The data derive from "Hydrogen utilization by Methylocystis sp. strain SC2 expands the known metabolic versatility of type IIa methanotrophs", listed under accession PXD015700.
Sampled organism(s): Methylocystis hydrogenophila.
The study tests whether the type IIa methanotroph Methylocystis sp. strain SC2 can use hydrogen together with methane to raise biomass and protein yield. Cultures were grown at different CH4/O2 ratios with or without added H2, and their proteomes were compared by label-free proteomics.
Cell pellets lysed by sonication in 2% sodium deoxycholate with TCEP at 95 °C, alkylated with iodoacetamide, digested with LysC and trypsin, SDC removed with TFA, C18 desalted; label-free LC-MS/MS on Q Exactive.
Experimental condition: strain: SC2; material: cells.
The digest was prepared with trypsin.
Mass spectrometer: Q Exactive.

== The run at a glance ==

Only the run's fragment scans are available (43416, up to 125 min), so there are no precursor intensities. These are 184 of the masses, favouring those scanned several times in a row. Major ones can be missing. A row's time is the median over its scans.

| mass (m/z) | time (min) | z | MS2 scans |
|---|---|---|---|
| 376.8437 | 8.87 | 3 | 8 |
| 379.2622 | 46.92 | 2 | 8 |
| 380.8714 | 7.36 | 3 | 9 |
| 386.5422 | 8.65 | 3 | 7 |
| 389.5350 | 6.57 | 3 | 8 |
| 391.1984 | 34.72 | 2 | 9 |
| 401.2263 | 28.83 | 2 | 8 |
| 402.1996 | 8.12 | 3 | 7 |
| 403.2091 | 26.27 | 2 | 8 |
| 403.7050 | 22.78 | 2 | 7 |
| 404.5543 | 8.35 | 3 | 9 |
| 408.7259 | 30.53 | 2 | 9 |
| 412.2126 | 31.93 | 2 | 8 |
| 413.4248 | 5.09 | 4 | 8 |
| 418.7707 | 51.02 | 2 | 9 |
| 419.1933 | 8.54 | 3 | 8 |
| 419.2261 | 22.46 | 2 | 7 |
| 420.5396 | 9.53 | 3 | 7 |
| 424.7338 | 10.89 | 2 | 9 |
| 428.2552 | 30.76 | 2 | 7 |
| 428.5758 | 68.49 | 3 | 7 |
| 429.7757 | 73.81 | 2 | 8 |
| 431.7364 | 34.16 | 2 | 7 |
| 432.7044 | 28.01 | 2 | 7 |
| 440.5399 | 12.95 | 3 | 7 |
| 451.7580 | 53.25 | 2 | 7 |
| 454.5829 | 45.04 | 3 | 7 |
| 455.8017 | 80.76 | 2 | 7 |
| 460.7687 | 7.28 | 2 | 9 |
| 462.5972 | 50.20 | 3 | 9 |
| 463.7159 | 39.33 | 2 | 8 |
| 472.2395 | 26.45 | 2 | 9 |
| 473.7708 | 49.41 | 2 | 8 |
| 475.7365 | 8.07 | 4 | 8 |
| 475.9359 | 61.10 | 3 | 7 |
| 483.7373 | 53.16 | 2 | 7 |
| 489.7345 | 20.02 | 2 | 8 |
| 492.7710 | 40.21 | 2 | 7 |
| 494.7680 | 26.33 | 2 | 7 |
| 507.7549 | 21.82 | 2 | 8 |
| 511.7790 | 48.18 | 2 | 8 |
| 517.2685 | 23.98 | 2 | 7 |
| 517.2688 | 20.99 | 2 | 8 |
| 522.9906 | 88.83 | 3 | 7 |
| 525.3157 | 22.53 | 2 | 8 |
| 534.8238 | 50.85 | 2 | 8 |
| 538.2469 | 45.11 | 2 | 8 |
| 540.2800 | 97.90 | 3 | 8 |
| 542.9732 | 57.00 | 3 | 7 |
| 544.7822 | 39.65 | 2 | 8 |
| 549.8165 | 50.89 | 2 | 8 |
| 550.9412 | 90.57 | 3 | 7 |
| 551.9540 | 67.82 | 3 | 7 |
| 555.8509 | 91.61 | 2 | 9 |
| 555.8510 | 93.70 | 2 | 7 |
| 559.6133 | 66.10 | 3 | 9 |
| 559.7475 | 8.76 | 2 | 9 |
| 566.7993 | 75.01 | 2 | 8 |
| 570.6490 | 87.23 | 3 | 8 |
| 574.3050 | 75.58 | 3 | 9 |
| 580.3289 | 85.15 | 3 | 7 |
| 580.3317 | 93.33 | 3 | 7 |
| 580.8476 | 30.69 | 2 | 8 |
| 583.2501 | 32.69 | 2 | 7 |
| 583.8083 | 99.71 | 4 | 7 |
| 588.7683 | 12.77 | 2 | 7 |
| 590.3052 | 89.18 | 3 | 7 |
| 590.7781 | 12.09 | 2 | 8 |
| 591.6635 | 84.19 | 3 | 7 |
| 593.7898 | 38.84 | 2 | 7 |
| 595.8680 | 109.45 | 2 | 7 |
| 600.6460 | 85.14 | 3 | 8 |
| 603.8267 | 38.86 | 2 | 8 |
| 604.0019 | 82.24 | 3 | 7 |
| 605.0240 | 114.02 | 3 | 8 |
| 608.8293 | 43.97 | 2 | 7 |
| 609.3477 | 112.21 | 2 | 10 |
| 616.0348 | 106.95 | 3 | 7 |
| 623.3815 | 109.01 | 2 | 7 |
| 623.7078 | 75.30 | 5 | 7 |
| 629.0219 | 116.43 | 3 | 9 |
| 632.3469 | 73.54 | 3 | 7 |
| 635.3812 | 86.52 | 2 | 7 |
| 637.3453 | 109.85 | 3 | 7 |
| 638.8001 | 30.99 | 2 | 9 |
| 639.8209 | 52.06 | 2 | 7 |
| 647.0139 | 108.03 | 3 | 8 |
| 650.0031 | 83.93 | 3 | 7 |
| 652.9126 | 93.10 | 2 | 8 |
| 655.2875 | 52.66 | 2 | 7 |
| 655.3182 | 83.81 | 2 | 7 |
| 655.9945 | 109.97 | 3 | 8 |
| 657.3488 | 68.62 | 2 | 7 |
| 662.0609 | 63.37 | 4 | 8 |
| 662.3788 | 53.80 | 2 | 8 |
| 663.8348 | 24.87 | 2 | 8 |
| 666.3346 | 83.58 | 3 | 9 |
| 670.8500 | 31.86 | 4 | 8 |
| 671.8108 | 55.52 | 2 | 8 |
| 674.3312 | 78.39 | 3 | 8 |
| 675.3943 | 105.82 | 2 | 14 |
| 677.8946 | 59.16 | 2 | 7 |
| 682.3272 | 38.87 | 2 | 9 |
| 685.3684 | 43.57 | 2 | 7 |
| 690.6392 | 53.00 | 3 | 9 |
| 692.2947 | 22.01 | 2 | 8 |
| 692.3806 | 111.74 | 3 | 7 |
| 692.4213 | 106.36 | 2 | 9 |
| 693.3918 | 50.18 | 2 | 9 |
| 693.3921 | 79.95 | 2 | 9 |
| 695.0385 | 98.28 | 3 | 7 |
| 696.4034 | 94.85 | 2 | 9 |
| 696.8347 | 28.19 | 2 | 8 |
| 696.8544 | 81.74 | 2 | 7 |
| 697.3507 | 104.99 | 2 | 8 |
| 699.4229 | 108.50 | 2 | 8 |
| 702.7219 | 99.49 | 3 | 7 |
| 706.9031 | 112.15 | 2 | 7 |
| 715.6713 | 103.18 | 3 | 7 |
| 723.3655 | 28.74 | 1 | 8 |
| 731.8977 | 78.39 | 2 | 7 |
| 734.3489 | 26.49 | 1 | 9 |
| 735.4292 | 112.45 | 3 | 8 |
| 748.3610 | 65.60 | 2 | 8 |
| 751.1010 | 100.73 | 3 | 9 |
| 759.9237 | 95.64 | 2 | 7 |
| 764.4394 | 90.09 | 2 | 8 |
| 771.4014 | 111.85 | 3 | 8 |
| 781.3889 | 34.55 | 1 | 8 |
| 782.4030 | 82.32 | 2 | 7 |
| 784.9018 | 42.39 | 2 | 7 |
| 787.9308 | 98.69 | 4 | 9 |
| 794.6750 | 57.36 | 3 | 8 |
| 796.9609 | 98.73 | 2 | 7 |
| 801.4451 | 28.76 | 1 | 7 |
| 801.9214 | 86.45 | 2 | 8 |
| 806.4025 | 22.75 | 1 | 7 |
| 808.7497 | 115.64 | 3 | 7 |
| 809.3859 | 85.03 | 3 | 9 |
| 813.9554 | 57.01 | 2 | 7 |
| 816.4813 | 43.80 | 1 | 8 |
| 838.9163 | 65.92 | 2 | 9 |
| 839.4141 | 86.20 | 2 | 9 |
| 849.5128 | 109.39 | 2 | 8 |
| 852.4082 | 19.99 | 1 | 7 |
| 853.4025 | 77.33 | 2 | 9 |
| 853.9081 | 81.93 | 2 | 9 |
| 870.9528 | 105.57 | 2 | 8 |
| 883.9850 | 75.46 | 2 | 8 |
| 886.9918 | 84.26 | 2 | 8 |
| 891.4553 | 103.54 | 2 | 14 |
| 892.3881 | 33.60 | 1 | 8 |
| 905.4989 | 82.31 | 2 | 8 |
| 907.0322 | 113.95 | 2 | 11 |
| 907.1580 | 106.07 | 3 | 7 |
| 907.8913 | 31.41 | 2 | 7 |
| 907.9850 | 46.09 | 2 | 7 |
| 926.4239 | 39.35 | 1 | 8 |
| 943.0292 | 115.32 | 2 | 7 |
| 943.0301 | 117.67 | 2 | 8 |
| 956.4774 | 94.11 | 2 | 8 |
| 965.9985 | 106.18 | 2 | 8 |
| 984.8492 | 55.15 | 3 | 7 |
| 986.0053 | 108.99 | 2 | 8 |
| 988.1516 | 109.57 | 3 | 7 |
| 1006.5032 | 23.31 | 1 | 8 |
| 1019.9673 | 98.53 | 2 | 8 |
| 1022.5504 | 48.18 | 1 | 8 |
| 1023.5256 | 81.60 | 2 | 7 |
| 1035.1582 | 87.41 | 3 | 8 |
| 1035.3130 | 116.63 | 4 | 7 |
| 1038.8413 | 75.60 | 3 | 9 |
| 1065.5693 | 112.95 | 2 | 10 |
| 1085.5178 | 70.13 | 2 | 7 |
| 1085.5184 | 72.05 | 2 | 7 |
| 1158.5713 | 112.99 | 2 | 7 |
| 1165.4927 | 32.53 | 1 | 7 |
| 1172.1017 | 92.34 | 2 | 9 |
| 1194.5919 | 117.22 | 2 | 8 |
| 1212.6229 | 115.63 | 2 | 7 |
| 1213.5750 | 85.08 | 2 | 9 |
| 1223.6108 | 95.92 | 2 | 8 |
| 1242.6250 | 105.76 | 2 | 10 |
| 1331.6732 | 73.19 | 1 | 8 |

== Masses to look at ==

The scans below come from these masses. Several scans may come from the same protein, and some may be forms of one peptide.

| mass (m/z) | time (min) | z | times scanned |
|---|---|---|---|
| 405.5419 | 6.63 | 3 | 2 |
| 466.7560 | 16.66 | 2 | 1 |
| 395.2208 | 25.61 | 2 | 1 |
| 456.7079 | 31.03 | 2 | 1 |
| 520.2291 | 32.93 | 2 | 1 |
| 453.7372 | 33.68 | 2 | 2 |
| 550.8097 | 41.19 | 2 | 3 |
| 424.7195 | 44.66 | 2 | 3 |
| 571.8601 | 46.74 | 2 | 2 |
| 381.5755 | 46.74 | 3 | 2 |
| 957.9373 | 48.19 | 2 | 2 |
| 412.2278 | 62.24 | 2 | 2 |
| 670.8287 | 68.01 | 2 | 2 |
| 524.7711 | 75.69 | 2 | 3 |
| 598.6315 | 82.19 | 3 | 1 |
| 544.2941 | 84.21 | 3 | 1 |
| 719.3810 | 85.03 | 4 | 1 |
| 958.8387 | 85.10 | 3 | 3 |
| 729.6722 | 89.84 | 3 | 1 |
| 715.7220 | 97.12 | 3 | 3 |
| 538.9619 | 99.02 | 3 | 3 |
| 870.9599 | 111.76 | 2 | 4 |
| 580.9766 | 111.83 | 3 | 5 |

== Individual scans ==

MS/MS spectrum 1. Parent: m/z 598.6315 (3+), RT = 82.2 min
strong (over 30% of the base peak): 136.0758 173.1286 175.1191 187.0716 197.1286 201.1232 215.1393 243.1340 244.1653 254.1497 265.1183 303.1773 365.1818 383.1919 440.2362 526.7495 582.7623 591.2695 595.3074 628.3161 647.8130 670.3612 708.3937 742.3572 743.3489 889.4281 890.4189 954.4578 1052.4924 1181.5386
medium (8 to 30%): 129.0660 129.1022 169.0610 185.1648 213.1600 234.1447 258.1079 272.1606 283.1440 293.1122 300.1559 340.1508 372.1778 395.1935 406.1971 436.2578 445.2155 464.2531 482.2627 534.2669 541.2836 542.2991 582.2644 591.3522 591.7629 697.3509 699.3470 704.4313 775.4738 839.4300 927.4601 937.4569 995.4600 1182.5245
Plausible peptides:
* EGLTVLEYFNSTHGAR	firm, 99%
Protein: DNA-directed RNA polymerase subunit beta' (rpoC, A0A3G8M113, Methylocystis rosea)
Ion assignments: 129.0660 internal GA, 136.0758 Imm-Y, 169.0610 b2-H2O, 173.1286 internal TV-CO, 175.1191 y1, 185.1648 internal VL-CO, 187.0716 b2, 197.1286 internal LT-H2O, 201.1232 internal TV, 213.1600 internal VL, 215.1393 internal LT, 243.1340 internal LE, 265.1183 internal EY-CO, 272.1606 a3, 293.1122 internal EY, 300.1559 b3, 303.1773 y3, 383.1919 b4-H2O, 406.1971 internal LEY, 440.2362 y4, 445.2155 y8^2, 482.2627 b5-H2O, 526.7495 y9^2, 541.2836 y5, 582.2644 y10-H2O^2, 582.7623 y10-NH3^2, 591.2695 y10^2, 628.3161 y6, 647.8130 y11^2, 697.3509 y12^2, 742.3572 y7, 889.4281 y8, 1052.4924 y9, 1181.5386 y10

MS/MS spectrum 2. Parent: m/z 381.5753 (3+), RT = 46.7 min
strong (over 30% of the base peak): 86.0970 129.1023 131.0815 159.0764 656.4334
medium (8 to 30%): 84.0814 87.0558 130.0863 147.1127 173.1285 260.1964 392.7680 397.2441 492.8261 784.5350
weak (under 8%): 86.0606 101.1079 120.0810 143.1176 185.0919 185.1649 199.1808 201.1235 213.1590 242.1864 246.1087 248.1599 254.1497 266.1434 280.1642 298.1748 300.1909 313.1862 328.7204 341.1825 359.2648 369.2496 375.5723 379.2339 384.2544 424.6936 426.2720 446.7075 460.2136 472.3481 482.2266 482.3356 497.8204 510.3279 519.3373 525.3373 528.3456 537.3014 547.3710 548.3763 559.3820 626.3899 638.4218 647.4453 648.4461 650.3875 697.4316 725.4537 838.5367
Plausible peptides:
* SASLKPSIVIK	firm, 99%
Protein: a variant or close relative of DNA-directed RNA polymerase subunit beta' (rpoC, A0A3G8M113, Methylocystis rosea)
Ion assignments: 84.0814 Imm-K-NH3, 86.0970 Imm-L/I, 101.1079 Imm-K, 129.1023 y1-H2O, 130.0863 y1-NH3, 131.0815 a2, 147.1127 y1, 159.0764 b2, 173.1285 internal SL-CO, 185.0919 internal PS, 185.1649 internal IV-CO, 201.1235 internal SL, 213.1590 internal IV, 242.1864 y2-H2O, 246.1087 b3, 260.1964 y2, 280.1642 internal PSI-H2O, 298.1748 internal PSI, 300.1909 internal SIV, 313.1862 internal KPS, 328.7204 y6^2, 341.1825 b4-H2O, 359.2648 y3, 375.5723 prec-H2O^3, 384.2544 y7-NH3^2, 392.7680 y7^2, 397.2441 internal PSIV, 426.2720 internal SLKP, 472.3481 y4, 492.8261 y9^2, 510.3279 internal PSIVI, 519.3373 y10-H2O^2, 528.3456 y10^2, 559.3820 y5, 638.4218 y6-H2O, 656.4334 y6, 784.5350 y7

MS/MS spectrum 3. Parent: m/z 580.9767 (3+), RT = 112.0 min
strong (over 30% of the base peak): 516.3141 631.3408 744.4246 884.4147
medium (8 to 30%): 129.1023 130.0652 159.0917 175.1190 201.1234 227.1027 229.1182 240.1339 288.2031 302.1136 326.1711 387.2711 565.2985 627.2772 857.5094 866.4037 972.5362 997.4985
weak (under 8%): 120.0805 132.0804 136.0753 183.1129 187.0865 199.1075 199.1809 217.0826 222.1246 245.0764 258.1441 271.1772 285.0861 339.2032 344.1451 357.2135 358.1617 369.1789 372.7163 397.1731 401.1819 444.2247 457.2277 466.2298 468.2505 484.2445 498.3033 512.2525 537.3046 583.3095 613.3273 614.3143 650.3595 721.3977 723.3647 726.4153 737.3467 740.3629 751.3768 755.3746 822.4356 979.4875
Plausible peptides:
* EKPEVWDILDEVIR	firm, 99%
Protein: DNA-directed RNA polymerase subunit beta' (rpoC, A0A3G8M113, Methylocystis rosea)
Ion assignments: 159.0917 Imm-W, 175.1190 y1, 199.1075 internal PE-CO, 201.1234 internal EV-CO, 217.0826 internal DE-CO, 227.1027 internal PE, 229.1182 internal EV, 240.1339 b2-H2O, 245.0764 internal DE, 258.1441 b2, 271.1772 y2-NH3, 288.2031 y2, 302.1136 internal WD, 326.1711 internal PEV, 344.1451 internal DEV, 358.1617 internal LDE, 372.7163 y6^2, 387.2711 y3, 401.1819 internal VWD, 457.2277 internal DILD, 466.2298 b4-H2O, 484.2445 b4, 498.3033 y4-H2O, 512.2525 internal PEVW, 516.3141 y4, 565.2985 b5-H2O, 583.3095 b5, 613.3273 y5-H2O, 614.3143 y5-NH3, 627.2772 internal PEVWD, 631.3408 y5, 726.4153 y6-H2O, 740.3629 internal PEVWDI, 744.4246 y6, 751.3768 b6-H2O, 857.5094 y7, 866.4037 b7-H2O, 884.4147 b7, 972.5362 y8, 979.4875 b8-H2O, 997.4985 b8

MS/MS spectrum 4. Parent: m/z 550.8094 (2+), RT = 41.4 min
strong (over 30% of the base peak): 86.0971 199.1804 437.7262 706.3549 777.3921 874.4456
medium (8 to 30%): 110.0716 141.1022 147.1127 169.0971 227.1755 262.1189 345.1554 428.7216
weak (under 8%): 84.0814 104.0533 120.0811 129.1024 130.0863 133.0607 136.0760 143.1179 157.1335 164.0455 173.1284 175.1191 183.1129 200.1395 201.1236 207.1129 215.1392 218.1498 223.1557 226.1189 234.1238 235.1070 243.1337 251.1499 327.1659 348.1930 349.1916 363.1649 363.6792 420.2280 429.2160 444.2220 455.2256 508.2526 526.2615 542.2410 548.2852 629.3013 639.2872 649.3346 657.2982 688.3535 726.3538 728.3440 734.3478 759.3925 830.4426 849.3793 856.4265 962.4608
Plausible peptides:
* LIPAGTGAAMAK	firm, 99%
Protein: a variant or close relative of DNA-directed RNA polymerase subunit beta' (rpoC, A0A3G8M113, Methylocystis rosea)
Ion assignments: 84.0814 Imm-K-NH3, 86.0971 Imm-L/I, 104.0533 Imm-M, 129.1024 y1-H2O, 130.0863 y1-NH3, 141.1022 internal PA-CO, 147.1127 y1, 169.0971 internal PA, 199.1804 a2, 200.1395 y2-H2O, 201.1236 y2-NH3, 218.1498 y2, 226.1189 internal PAG, 227.1755 b2, 327.1659 internal PAGT, 349.1916 y3, 420.2280 y4, 428.7216 y10-H2O^2, 429.2160 y10-NH3^2, 437.7262 y10^2, 455.2256 internal PAGTGA, 548.2852 y6, 649.3346 y7, 706.3549 y8, 777.3921 y9, 856.4265 y10-H2O, 874.4456 y10

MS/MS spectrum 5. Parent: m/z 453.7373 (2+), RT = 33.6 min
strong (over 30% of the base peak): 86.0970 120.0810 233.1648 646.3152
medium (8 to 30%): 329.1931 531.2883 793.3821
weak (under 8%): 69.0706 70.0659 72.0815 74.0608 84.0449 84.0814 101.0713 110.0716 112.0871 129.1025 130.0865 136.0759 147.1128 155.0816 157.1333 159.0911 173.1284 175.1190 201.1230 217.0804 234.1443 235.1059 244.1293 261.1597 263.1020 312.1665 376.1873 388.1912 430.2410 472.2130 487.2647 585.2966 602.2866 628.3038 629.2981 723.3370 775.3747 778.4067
Plausible peptides:
* IFDTTPGR	firm, 99%
Protein: DNA-directed RNA polymerase subunit beta' (rpoC, A0A3G8M113, Methylocystis rosea)
Ion assignments: 70.0659 Imm-P, 74.0608 Imm-T, 86.0970 Imm-L/I, 112.0871 Imm-R-NH3, 120.0810 Imm-F, 155.0816 internal PG, 175.1190 y1, 217.0804 internal DT, 233.1648 a2, 235.1059 internal FD-CO, 261.1597 b2, 263.1020 internal FD, 312.1665 y3-NH3, 329.1931 y3, 376.1873 b3, 388.1912 y7-H2O^2, 430.2410 y4, 531.2883 y5, 628.3038 y6-H2O, 646.3152 y6, 775.3747 y7-H2O, 793.3821 y7

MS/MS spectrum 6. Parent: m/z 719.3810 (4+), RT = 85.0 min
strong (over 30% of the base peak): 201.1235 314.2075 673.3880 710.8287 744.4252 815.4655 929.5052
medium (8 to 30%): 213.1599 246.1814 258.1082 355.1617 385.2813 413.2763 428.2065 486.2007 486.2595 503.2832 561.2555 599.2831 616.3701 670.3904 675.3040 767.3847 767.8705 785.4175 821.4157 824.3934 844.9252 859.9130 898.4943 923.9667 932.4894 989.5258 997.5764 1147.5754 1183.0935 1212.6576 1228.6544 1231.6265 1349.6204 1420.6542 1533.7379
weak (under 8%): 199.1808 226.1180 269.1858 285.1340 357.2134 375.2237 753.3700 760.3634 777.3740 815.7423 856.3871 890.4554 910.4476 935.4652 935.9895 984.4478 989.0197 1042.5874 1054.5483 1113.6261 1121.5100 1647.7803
Plausible peptides:
* TVIVPAGEMIQEQHIDAINAAGIQEVK	firm, 99%
Protein: DNA-directed RNA polymerase subunit beta' (rpoC, A0A3G8M113, Methylocystis rosea)
Ion assignments: 201.1235 b2, 213.1599 internal VI, 226.1180 internal PAG, 246.1814 y2, 258.1082 internal QE, 314.2075 b3, 355.1617 internal PAGE, 357.2134 y3-H2O, 375.2237 y3, 385.2813 a4, 413.2763 b4, 486.2007 internal PAGEM, 486.2595 y4-NH3, 503.2832 y4, 599.2831 internal PAGEMI, 616.3701 y5, 673.3880 y6, 744.4252 y7, 767.3847 b14^2, 815.4655 y8, 821.4157 y23^3, 923.9667 y17-NH3^2, 929.5052 y9, 932.4894 y17^2, 989.0197 y18^2, 989.5258 y18^2 iso1, 1042.5874 y10, 1054.5483 y19^2, 1113.6261 y11, 1147.5754 y21^2, 1183.0935 y22^2, 1228.6544 y12, 1231.6265 y23^2

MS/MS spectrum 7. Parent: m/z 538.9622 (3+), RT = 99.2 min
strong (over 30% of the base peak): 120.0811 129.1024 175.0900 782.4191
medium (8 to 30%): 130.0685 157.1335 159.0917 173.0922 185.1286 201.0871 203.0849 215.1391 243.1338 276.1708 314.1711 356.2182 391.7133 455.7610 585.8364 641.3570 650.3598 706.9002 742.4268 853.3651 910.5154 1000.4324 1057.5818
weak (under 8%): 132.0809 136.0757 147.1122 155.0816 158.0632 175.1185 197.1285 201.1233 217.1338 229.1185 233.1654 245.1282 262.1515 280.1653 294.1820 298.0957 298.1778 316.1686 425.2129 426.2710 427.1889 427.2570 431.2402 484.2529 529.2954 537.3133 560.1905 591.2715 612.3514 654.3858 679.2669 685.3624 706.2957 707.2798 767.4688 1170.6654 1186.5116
Plausible peptides:
* MALELFKPFIYSR	firm, 99%
Protein: DNA-directed RNA polymerase subunit beta' (rpoC, A0A3G8M113, Methylocystis rosea)
Ion assignments: 120.0811 Imm-F, 136.0757 Imm-Y, 157.1335 internal AL-CO, 175.0900 a2, 175.1185 y1, 185.1286 internal AL, 203.0849 b2, 215.1391 internal LE-CO, 217.1338 internal PF-CO, 243.1338 internal LE, 245.1282 internal PF, 262.1515 y2, 276.1708 internal FK, 316.1686 b3, 356.2182 internal LEL, 391.7133 y6^2, 425.2129 y3, 427.2570 internal ALEL, 455.7610 y7^2, 529.2954 y8^2, 585.8364 y9^2, 641.3570 y10-H2O^2, 650.3598 y10^2, 685.3624 y5, 706.9002 y11^2, 782.4191 y6, 910.5154 y7, 1057.5818 y8, 1170.6654 y9
Likely interfering peptide: AELDIKPSLWFFDC(+57.02)HFK/4 at m/z 539.02, with 147.1122 y1, 201.0871 b2, 294.1820 y2, 314.1711 b3, 431.2402 y3, 591.2715 y4, 706.2957 y5, 853.3651 y6, 1000.4324 y7, 1186.5116 y8

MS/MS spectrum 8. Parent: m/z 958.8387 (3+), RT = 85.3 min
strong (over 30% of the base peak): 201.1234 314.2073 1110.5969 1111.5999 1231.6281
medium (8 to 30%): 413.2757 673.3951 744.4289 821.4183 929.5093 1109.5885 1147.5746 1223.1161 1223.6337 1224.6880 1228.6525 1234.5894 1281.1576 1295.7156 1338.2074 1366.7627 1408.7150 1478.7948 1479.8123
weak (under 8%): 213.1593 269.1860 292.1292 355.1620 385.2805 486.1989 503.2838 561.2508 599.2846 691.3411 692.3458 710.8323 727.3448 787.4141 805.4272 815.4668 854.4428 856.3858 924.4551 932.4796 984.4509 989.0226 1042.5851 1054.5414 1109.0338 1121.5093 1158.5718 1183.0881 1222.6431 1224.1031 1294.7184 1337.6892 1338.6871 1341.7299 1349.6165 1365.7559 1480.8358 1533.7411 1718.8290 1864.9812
The same neutral mass as scan 6, in a different charge state and at about the same time. Shared peaks include that scan's y10, y12, y17^2, y18^2, y19^2, y21^2, y22^2 and y23^2.
Plausible peptides:
* TVIVPAGEMIQEQHIDAINAAGIQEVK	firm, 99%
Protein: DNA-directed RNA polymerase subunit beta' (rpoC, A0A3G8M113, Methylocystis rosea)
Ion assignments: 201.1234 b2, 213.1593 internal VI, 314.2073 b3, 355.1620 internal PAGE, 385.2805 a4, 413.2757 b4, 486.1989 internal PAGEM, 503.2838 y4, 599.2846 internal PAGEMI, 673.3951 y6, 744.4289 y7, 815.4668 y8, 854.4428 y24^3, 929.5093 y9, 932.4796 y17^2, 989.0226 y18^2, 1042.5851 y10, 1054.5414 y19^2, 1147.5746 y21^2, 1183.0881 y22^2, 1223.1161 y23-NH3^2, 1228.6525 y12, 1231.6281 y23^2, 1281.1576 y24^2, 1337.6892 y25^2, 1341.7299 y13, 1478.7948 y14

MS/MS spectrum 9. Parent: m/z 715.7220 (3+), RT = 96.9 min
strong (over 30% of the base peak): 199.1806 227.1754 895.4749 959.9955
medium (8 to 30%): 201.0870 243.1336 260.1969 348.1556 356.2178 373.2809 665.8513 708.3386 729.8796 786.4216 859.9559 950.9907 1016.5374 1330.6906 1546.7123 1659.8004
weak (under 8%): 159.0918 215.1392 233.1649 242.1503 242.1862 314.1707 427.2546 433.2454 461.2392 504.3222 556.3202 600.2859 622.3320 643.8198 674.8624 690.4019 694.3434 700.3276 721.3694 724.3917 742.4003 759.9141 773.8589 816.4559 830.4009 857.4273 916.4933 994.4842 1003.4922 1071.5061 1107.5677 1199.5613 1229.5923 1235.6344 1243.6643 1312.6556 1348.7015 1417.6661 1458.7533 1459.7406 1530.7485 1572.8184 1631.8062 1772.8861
Plausible peptides:
* IIEAFLQSGNRPEWMILK	firm, 99%
Protein: DNA-directed RNA polymerase subunit beta' (rpoC, A0A3G8M113, Methylocystis rosea)
Ion assignments: 159.0918 Imm-W, 199.1806 a2, 201.0870 internal EA, 215.1392 internal IE-CO, 227.1754 b2, 242.1503 internal LQ, 242.1862 y2-H2O, 243.1336 internal IE, 260.1969 y2, 314.1707 internal IEA, 348.1556 internal EAF, 356.2178 b3, 373.2809 y3, 427.2546 b4, 461.2392 internal IEAF, 504.3222 y4, 622.3320 y10^2, 665.8513 y11^2, 690.4019 y5, 721.3694 y12-NH3^2, 729.8796 y12^2, 786.4216 y13^2, 859.9559 y14^2, 895.4749 y15^2, 916.4933 y7, 950.9907 y16-H2O^2, 959.9955 y16^2, 1016.5374 y17^2, 1243.6643 y10, 1330.6906 y11, 1458.7533 y12, 1772.8861 b15

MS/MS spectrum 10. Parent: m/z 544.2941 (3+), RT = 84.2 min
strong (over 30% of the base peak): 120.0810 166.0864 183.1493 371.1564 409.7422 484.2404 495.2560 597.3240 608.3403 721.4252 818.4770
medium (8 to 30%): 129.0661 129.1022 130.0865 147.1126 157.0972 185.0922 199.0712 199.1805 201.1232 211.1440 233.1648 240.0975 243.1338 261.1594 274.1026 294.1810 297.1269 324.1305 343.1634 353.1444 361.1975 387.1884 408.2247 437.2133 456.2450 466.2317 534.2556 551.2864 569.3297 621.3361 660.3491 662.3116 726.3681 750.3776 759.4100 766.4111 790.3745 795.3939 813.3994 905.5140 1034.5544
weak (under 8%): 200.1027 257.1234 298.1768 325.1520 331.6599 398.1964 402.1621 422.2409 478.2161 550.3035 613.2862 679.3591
Plausible peptides:
* PSGEIIESPIISNFK	firm, 99%
Protein: DNA-directed RNA polymerase subunit beta' (rpoC, A0A3G8M113, Methylocystis rosea)
Ion assignments: 120.0810 Imm-F, 129.1022 y1-H2O, 130.0865 y1-NH3, 147.1126 y1, 157.0972 a2, 183.1493 internal PI-CO, 185.0922 b2, 201.1232 internal IS, 211.1440 internal PI, 243.1338 internal EI, 274.1026 internal SGE, 294.1810 y2, 298.1768 internal SPI, 343.1634 a4, 353.1444 b4-H2O, 371.1564 b4, 387.1884 internal SGEI, 408.2247 y3, 409.7422 y7^2, 456.2450 a5, 466.2317 b5-H2O, 484.2404 b5, 495.2560 y4, 569.3297 a6, 597.3240 b6, 608.3403 y5, 721.4252 y6, 726.3681 b7, 795.3939 b8-H2O, 813.3994 b8, 818.4770 y7, 905.5140 y8, 1034.5544 y9

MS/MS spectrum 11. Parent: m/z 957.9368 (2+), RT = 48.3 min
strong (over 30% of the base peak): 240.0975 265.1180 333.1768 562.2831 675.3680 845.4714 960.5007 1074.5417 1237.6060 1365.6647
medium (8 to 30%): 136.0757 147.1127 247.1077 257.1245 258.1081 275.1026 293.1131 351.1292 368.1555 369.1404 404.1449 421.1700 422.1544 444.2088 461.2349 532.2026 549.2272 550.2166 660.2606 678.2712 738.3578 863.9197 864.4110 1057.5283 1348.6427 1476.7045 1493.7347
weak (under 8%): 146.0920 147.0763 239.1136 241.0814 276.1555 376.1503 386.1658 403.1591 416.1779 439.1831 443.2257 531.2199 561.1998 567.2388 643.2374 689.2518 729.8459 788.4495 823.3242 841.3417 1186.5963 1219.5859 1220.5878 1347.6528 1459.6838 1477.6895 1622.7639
Plausible peptides:
* EYEQQYNDGLITQGEK	firm, 99%
Protein: DNA-directed RNA polymerase subunit beta' (rpoC, A0A3G8M113, Methylocystis rosea)
Ion assignments: 136.0757 Imm-Y, 147.1127 y1, 240.0975 internal EQ-H2O, 257.1245 internal QQ, 258.1081 internal EQ, 265.1180 a2, 275.1026 b2-H2O, 276.1555 y2, 293.1131 b2, 333.1768 y3, 368.1555 internal EQQ-H2O, 386.1658 internal EQQ, 403.1591 internal YEQ-H2O, 404.1449 b3-H2O, 416.1779 internal TQGE, 421.1700 internal YEQ, 422.1544 b3, 443.2257 y4-H2O, 444.2088 y4-NH3, 461.2349 y4, 532.2026 b4-H2O, 549.2272 internal YEQQ, 550.2166 b4, 562.2831 y5, 660.2606 b5-H2O, 675.3680 y6, 678.2712 b5, 738.3578 y13-H2O^2, 788.4495 y7, 823.3242 b6-H2O, 841.3417 b6, 845.4714 y8, 960.5007 y9, 1074.5417 y10, 1219.5859 y11-H2O, 1220.5878 y11-NH3, 1237.6060 y11, 1347.6528 y12-H2O, 1348.6427 y12-NH3, 1365.6647 y12, 1476.7045 y13-NH3, 1493.7347 y13, 1622.7639 y14

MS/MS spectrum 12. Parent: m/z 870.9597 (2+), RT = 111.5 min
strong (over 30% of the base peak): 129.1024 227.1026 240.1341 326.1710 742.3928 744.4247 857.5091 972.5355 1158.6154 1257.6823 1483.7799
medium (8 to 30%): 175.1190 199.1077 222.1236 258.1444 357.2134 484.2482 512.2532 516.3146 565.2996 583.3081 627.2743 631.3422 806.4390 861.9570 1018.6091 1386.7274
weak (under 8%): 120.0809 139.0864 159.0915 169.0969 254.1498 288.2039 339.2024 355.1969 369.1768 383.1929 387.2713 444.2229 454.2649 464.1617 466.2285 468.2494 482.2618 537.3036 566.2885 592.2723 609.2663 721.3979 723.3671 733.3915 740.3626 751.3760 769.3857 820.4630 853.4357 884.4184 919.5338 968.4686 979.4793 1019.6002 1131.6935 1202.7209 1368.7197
Same neutral mass as scan 3, in a different charge state. Recurring here: that scan's y1, y2, y3, y4, y5, y6, y7 and y8.
Plausible peptides:
* EKPEVWDILDEVIR	firm, 99%
Protein: DNA-directed RNA polymerase subunit beta' (rpoC, A0A3G8M113, Methylocystis rosea)
Ion assignments: 159.0915 Imm-W, 175.1190 y1, 199.1077 internal PE-CO, 227.1026 internal PE, 240.1341 b2-H2O, 258.1444 b2, 288.2039 y2, 326.1710 internal PEV, 355.1969 b3, 387.2713 y3, 454.2649 internal KPEV, 466.2285 b4-H2O, 512.2532 internal PEVW, 516.3146 y4, 565.2996 b5-H2O, 583.3081 b5, 627.2743 internal PEVWD, 631.3422 y5, 733.3915 y12-H2O^2, 740.3626 internal PEVWDI, 742.3928 y12^2, 744.4247 y6, 751.3760 b6-H2O, 769.3857 b6, 806.4390 y13^2, 857.5091 y7, 861.9570 prec-H2O^2, 884.4184 b7, 972.5355 y8, 979.4793 b8-H2O, 1158.6154 y9, 1257.6823 y10, 1368.7197 y11-H2O, 1386.7274 y11, 1483.7799 y12

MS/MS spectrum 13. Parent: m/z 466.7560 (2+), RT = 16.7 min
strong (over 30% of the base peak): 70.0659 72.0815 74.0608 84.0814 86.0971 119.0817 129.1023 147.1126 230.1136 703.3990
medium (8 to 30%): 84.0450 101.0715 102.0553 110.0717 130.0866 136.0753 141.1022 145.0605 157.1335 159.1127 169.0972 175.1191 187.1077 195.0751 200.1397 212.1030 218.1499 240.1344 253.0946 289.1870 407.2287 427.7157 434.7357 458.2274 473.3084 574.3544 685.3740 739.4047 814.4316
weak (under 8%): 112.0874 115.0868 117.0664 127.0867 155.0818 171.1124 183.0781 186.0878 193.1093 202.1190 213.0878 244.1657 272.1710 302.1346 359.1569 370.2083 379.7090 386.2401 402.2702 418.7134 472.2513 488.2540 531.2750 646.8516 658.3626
Plausible peptides:
* TQETAIAAK	firm, 99%
Protein: Inner membrane-spanning protein YciB (yciB, A0ABX6EH70, Methylocystis rosea)
Ion assignments: 74.0608 a1, 84.0450 Imm-E-H2O, 84.0814 Imm-K-NH3, 86.0971 Imm-L/I, 101.0715 Imm-Q, 102.0553 Imm-E, 129.1023 y1-H2O, 130.0866 y1-NH3, 147.1126 y1, 200.1397 y2-H2O, 202.1190 a2, 212.1030 b2-H2O, 213.0878 b2-NH3, 218.1499 y2, 230.1136 b2, 289.1870 y3, 302.1346 internal ETA, 359.1569 b3, 402.2702 y4, 407.2287 y8-H2O^2, 473.3084 y5, 574.3544 y6, 703.3990 y7, 814.4316 y8-NH3

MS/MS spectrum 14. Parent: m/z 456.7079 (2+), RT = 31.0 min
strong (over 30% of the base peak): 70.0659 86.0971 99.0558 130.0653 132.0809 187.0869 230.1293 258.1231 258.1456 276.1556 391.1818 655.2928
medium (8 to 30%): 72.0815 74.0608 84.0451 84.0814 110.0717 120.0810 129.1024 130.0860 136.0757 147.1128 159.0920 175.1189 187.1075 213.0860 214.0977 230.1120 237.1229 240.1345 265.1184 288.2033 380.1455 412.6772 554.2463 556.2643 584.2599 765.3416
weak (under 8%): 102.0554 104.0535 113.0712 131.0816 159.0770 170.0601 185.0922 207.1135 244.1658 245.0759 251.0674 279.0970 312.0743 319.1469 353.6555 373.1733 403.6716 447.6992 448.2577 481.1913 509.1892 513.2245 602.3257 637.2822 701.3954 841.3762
Plausible peptides:
* AWTYDEK	firm, 99%
Protein: DNA-directed RNA polymerase subunit beta' (rpoC, A0A3G8M113, Methylocystis rosea)
Ion assignments: 74.0608 Imm-T, 84.0451 Imm-E-H2O, 84.0814 Imm-K-NH3, 102.0554 Imm-E, 129.1024 y1-H2O, 130.0860 y1-NH3, 136.0757 Imm-Y, 147.1128 y1, 159.0920 Imm-W, 230.1293 a2, 258.1231 b2, 258.1456 y2-H2O, 276.1556 y2, 319.1469 y5-H2O^2, 373.1733 y3-H2O, 380.1455 internal TYD, 391.1818 y3, 412.6772 y6-NH3^2, 447.6992 prec-H2O^2, 509.1892 internal TYDE, 554.2463 y4, 637.2822 y5-H2O, 655.2928 y5, 841.3762 y6

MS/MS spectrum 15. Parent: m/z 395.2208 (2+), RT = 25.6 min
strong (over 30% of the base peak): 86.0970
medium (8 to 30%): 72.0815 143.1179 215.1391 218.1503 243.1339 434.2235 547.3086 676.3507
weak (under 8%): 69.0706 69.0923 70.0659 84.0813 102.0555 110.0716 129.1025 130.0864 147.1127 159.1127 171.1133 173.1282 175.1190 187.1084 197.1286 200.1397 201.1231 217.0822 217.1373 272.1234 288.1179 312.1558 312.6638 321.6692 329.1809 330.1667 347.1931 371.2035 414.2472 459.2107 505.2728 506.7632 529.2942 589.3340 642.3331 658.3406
Plausible peptides:
* IEISEAK	firm, 99%
Protein: DNA-directed RNA polymerase subunit beta' (rpoC, A0A3G8M113, Methylocystis rosea)
Ion assignments: 84.0813 Imm-K-NH3, 86.0970 Imm-L/I, 102.0555 Imm-E, 129.1025 y1-H2O, 130.0864 y1-NH3, 147.1127 y1, 200.1397 y2-H2O, 201.1231 y2-NH3, 215.1391 a2, 217.0822 internal SE, 218.1503 y2, 243.1339 b2, 288.1179 internal SEA, 329.1809 y3-H2O, 330.1667 y3-NH3, 347.1931 y3, 434.2235 y4, 459.2107 internal EISE, 529.2942 y5-H2O, 547.3086 y5, 658.3406 y6-H2O, 676.3507 y6

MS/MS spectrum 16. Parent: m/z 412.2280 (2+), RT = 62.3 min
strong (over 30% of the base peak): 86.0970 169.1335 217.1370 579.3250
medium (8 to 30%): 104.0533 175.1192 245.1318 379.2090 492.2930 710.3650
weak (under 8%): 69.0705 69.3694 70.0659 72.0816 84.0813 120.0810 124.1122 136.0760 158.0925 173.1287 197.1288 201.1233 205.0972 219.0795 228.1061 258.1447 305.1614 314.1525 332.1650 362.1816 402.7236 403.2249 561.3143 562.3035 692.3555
Plausible peptides:
* IMSLGFR	firm, 99%
Protein: DNA-directed RNA polymerase subunit beta' (rpoC, A0A3G8M113, Methylocystis rosea)
Ion assignments: 86.0970 Imm-L/I, 104.0533 Imm-M, 120.0810 Imm-F, 158.0925 y1-NH3, 173.1287 internal SL-CO, 175.1192 y1, 201.1233 internal SL, 205.0972 internal GF, 217.1370 a2, 219.0795 internal MS, 245.1318 b2, 258.1447 internal SLG, 305.1614 y2-NH3, 314.1525 b3-H2O, 332.1650 b3, 362.1816 y3-NH3, 379.2090 y3, 403.2249 prec-H2O^2, 492.2930 y4, 561.3143 y5-H2O, 562.3035 y5-NH3, 579.3250 y5, 692.3555 y6-H2O, 710.3650 y6

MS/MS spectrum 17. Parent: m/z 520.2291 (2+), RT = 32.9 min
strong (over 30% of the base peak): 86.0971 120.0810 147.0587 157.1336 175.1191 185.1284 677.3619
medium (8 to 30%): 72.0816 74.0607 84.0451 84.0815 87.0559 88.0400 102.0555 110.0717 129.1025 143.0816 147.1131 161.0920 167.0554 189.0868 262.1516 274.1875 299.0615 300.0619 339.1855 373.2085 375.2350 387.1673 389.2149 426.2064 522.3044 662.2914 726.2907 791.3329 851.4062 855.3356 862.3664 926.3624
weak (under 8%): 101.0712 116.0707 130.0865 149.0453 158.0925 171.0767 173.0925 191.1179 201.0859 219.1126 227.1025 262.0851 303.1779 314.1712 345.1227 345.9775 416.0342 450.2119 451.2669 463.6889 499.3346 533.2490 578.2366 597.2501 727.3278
Plausible peptides:
* LAEEM(+15.99)M(+15.99)QR	firm, 99%
Protein: DNA-directed RNA polymerase subunit beta' (rpoC, A0A3G8M113, Methylocystis rosea)
Ion assignments: 84.0451 Imm-E-H2O, 86.0971 Imm-L/I, 101.0712 Imm-Q, 102.0555 Imm-E, 157.1336 a2, 158.0925 y1-NH3, 175.1191 y1, 185.1284 b2, 303.1779 y2, 314.1712 b3, 450.2119 y3, 463.6889 y7^2, 533.2490 y4-CH4SO, 597.2501 y4, 662.2914 y5-CH4SO, 726.2907 y5, 791.3329 y6-CH4SO, 855.3356 y6, 862.3664 y7-CH4SO, 926.3624 y7

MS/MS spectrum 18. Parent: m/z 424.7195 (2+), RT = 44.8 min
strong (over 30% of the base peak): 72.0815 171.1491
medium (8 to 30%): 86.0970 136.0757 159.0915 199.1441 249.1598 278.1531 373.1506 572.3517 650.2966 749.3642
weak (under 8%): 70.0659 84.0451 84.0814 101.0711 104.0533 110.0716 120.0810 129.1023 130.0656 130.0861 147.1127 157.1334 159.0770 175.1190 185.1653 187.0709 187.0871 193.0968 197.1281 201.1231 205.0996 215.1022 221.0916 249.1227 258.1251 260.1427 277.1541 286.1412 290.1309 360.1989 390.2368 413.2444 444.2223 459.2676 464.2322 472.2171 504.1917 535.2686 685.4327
Plausible peptides:
* VVDAWMK	firm, 99%
Protein: DNA-directed RNA polymerase subunit beta' (rpoC, A0A3G8M113, Methylocystis rosea)
Ion assignments: 72.0815 Imm-V, 84.0814 Imm-K-NH3, 104.0533 Imm-M, 129.1023 y1-H2O, 130.0861 y1-NH3, 147.1127 y1, 159.0770 internal DA-CO, 159.0915 Imm-W, 171.1491 a2, 187.0709 internal DA, 199.1441 b2, 215.1022 internal VD, 258.1251 internal AW, 260.1427 y2-H2O, 278.1531 y2, 286.1412 internal VDA, 373.1506 internal DAW, 464.2322 y3, 472.2171 internal VDAW, 504.1917 internal DAWM, 535.2686 y4, 650.2966 y5, 749.3642 y6

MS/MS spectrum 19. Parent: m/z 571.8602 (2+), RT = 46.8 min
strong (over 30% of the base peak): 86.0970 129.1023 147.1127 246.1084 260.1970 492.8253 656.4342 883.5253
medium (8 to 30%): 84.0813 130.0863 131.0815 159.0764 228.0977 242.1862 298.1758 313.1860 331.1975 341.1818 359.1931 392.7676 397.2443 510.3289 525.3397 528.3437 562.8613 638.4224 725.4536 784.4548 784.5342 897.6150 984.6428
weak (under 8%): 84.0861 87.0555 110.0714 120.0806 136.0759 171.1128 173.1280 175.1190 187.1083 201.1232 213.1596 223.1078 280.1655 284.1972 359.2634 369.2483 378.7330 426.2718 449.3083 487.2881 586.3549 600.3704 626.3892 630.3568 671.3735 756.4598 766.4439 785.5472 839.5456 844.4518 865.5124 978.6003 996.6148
The same neutral mass as scan 2, in a different charge state and at about the same time. The peaks in common include scan 2's y1, y2, y3, y6, y7, y7^2, y9^2 and y10^2.
Plausible peptides:
* SASLKPSIVIK	firm, 99%
Protein: a variant or close relative of DNA-directed RNA polymerase subunit beta' (rpoC, A0A3G8M113, Methylocystis rosea)
Ion assignments: 84.0813 Imm-K-NH3, 86.0970 Imm-L/I, 129.1023 y1-H2O, 130.0863 y1-NH3, 131.0815 a2, 147.1127 y1, 159.0764 b2, 173.1280 internal SL-CO, 201.1232 internal SL, 213.1596 internal IV, 228.0977 b3-H2O, 242.1862 y2-H2O, 246.1084 b3, 260.1970 y2, 280.1655 internal PSI-H2O, 298.1758 internal PSI, 313.1860 internal KPS, 331.1975 a4, 341.1818 b4-H2O, 359.1931 b4, 359.2634 y3, 392.7676 y7^2, 397.2443 internal PSIV, 426.2718 internal SLKP, 449.3083 y8^2, 487.2881 b5, 492.8253 y9^2, 510.3289 internal PSIVI, 528.3437 y10^2, 562.8613 prec-H2O^2, 638.4224 y6-H2O, 656.4342 y6, 671.3735 b7, 756.4598 a8, 766.4439 b8-H2O, 784.4548 b8, 784.5342 y7, 865.5124 b9-H2O, 883.5253 b9, 897.6150 y8, 978.6003 b10-H2O, 984.6428 y9, 996.6148 b10

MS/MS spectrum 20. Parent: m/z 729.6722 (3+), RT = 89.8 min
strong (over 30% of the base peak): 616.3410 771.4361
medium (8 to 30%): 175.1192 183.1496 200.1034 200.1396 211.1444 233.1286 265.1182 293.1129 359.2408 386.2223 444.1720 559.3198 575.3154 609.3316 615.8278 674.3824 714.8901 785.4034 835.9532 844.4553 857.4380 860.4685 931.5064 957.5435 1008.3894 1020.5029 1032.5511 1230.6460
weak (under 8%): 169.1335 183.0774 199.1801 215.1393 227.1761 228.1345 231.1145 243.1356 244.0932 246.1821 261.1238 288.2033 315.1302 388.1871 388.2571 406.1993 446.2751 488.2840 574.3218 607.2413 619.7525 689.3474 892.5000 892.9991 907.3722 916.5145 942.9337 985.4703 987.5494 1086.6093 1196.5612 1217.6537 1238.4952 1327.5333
Plausible peptides:
* AQDEYGQDTFTAMIGAEAIR	firm, 99%
Protein: DNA-directed RNA polymerase subunit beta' (rpoC, A0A3G8M113, Methylocystis rosea)
Ion assignments: 175.1192 y1, 183.0774 b2-NH3, 200.1034 b2, 288.2033 y2, 315.1302 b3, 359.2408 y3, 444.1720 b4, 488.2840 y4, 559.3198 y5, 607.2413 b5, 616.3410 y6, 689.3474 y13-H2O^2, 860.4685 y8, 931.5064 y9, 1008.3894 b9, 1032.5511 y10, 1238.4952 b11-H2O, 1327.5333 b12

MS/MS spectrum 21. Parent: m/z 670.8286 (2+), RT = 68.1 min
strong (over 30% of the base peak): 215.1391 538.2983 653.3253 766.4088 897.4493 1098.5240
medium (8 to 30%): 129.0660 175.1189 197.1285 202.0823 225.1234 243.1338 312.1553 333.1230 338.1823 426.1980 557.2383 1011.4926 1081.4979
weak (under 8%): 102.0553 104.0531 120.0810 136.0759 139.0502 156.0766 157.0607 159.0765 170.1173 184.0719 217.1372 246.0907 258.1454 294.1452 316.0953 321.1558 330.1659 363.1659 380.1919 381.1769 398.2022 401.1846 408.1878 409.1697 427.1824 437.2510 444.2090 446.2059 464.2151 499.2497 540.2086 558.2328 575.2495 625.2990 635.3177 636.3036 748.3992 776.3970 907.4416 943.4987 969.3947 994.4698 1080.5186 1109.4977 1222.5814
Plausible peptides:
* EISNMIDTVYR	firm, 99%
Protein: DNA-directed RNA polymerase subunit beta' (rpoC, A0A3G8M113, Methylocystis rosea)
Ion assignments: 102.0553 a1, 104.0531 Imm-M, 136.0759 Imm-Y, 175.1189 y1, 184.0719 internal SN-H2O, 202.0823 internal SN, 215.1391 a2, 225.1234 b2-H2O, 243.1338 b2, 246.0907 internal NM, 312.1553 b3-H2O, 321.1558 y2-NH3, 330.1659 b3, 333.1230 internal SNM, 338.1823 y2, 426.1980 b4-H2O, 427.1824 b4-NH3, 437.2510 y3, 444.2090 b4, 446.2059 internal ISNM, 538.2983 y4, 557.2383 b5-H2O, 575.2495 b5, 635.3177 y5-H2O, 636.3036 y5-NH3, 653.3253 y5, 748.3992 y6-H2O, 766.4088 y6, 897.4493 y7, 994.4698 y8-NH3, 1011.4926 y8, 1080.5186 y9-H2O, 1081.4979 y9-NH3, 1098.5240 y9

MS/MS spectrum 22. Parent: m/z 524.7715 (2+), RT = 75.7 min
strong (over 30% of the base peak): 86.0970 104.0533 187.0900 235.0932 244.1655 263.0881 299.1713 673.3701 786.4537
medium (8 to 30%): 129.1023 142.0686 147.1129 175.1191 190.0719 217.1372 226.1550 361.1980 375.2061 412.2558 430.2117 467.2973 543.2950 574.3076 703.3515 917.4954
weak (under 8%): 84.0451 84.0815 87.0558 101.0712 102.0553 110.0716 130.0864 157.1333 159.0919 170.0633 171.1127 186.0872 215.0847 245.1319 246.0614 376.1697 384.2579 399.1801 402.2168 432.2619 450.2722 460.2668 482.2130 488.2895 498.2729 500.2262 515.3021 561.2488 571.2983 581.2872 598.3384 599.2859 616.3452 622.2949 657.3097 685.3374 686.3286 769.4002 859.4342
Plausible peptides:
* MMLGQLMPK	firm, 99%
Protein: DNA-directed RNA polymerase subunit beta' (rpoC, A0A3G8M113, Methylocystis rosea)
Ion assignments: 84.0451 Imm-Q-NH3, 84.0815 Imm-K-NH3, 86.0970 Imm-L/I, 101.0712 Imm-Q, 104.0533 Imm-M, 129.1023 y1-H2O, 130.0864 y1-NH3, 147.1129 y1, 171.1127 internal LG, 186.0872 internal GQ, 217.1372 internal ML-CO, 226.1550 y2-H2O, 235.0932 a2, 244.1655 y2, 245.1319 internal ML, 263.0881 b2, 299.1713 internal LGQ, 375.2061 y3, 376.1697 b3, 412.2558 internal LGQL, 430.2117 internal MLGQ, 488.2895 y4, 561.2488 b5, 616.3452 y5, 657.3097 b6-NH3, 673.3701 y6, 786.4537 y7, 917.4954 y8

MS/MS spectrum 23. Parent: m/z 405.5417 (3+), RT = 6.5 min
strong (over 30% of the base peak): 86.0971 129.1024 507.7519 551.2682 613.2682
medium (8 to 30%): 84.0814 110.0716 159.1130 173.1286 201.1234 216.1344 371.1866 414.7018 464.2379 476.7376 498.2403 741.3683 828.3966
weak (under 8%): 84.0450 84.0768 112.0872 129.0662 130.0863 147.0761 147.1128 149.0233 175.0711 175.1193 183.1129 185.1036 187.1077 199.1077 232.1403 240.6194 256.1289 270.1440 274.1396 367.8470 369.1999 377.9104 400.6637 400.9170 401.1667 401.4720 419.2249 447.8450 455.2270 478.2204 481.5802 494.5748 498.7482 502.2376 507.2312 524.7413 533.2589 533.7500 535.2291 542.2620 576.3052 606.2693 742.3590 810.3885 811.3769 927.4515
Plausible peptides:
* ISSVSKDEHGR	firm, 99%
Protein: DNA-directed RNA polymerase subunit beta' (rpoC, A0A3G8M113, Methylocystis rosea)
Ion assignments: 84.0450 Imm-E-H2O, 84.0814 Imm-K-NH3, 86.0971 Imm-L/I, 110.0716 Imm-H, 112.0872 Imm-R-NH3, 147.0761 internal SS-CO, 159.1130 internal SV-CO, 173.1286 a2, 175.0711 internal SS, 175.1193 y1, 183.1129 b2-H2O, 185.1036 y3^2, 187.1077 internal SV, 201.1234 b2, 216.1344 internal SK, 232.1403 y2, 240.6194 y4-H2O^2, 256.1289 internal SSV-H2O, 270.1440 b3-H2O, 274.1396 internal SSV, 367.8470 y10^3, 369.1999 y3, 371.1866 y6^2, 414.7018 y7^2, 455.2270 y8-H2O^2, 464.2379 y8^2, 498.2403 y4, 498.7482 y9-H2O^2, 507.7519 y9^2, 542.2620 y10-H2O^2, 551.2682 y10^2, 613.2682 y5, 741.3683 y6, 810.3885 y7-H2O, 811.3769 y7-NH3, 828.3966 y7

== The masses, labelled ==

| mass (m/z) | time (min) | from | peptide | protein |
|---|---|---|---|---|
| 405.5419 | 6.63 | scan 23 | ISSVSKDEHGR | rpoC |
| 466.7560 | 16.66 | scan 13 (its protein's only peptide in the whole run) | TQETAIAAK | yciB (rests on one peptide) |
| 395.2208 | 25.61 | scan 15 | IEISEAK | rpoC |
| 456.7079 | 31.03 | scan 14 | AWTYDEK | rpoC |
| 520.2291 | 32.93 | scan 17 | LAEEM(+15.99)M(+15.99)QR | rpoC |
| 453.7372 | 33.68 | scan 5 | IFDTTPGR | rpoC |
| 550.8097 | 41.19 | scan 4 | LIPAGTGAAMAK | a variant or close relative of rpoC |
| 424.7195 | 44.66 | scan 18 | VVDAWMK | rpoC |
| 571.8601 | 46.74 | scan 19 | SASLKPSIVIK | a variant or close relative of rpoC |
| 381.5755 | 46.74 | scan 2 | SASLKPSIVIK | a variant or close relative of rpoC |
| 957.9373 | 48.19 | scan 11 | EYEQQYNDGLITQGEK | rpoC |
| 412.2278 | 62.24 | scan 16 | IMSLGFR | rpoC |
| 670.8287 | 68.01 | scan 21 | EISNMIDTVYR | rpoC |
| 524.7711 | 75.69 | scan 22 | MMLGQLMPK | rpoC |
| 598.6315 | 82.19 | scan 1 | EGLTVLEYFNSTHGAR | rpoC |
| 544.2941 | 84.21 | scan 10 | PSGEIIESPIISNFK | rpoC |
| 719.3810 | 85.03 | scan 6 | TVIVPAGEMIQEQHIDAINAAGIQEVK | rpoC |
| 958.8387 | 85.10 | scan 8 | TVIVPAGEMIQEQHIDAINAAGIQEVK | rpoC |
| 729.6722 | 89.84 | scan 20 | AQDEYGQDTFTAMIGAEAIR | rpoC |
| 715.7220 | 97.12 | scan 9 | IIEAFLQSGNRPEWMILK | rpoC |
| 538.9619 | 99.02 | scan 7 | MALELFKPFIYSR | rpoC |
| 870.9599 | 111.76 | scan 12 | EKPEVWDILDEVIR | rpoC |
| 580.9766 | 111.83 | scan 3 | EKPEVWDILDEVIR | rpoC |

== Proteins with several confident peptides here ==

- Scans 1, 2, 3, 4, 5, 6, 7, 8, 9, 10, 11, 12, 14, 15, 16, 17, 18, 19, 20, 21, 22 and 23: 19 peptides of DNA-directed RNA polymerase subunit beta' (rpoC, A0A3G8M113, Methylocystis rosea) or of its close relatives.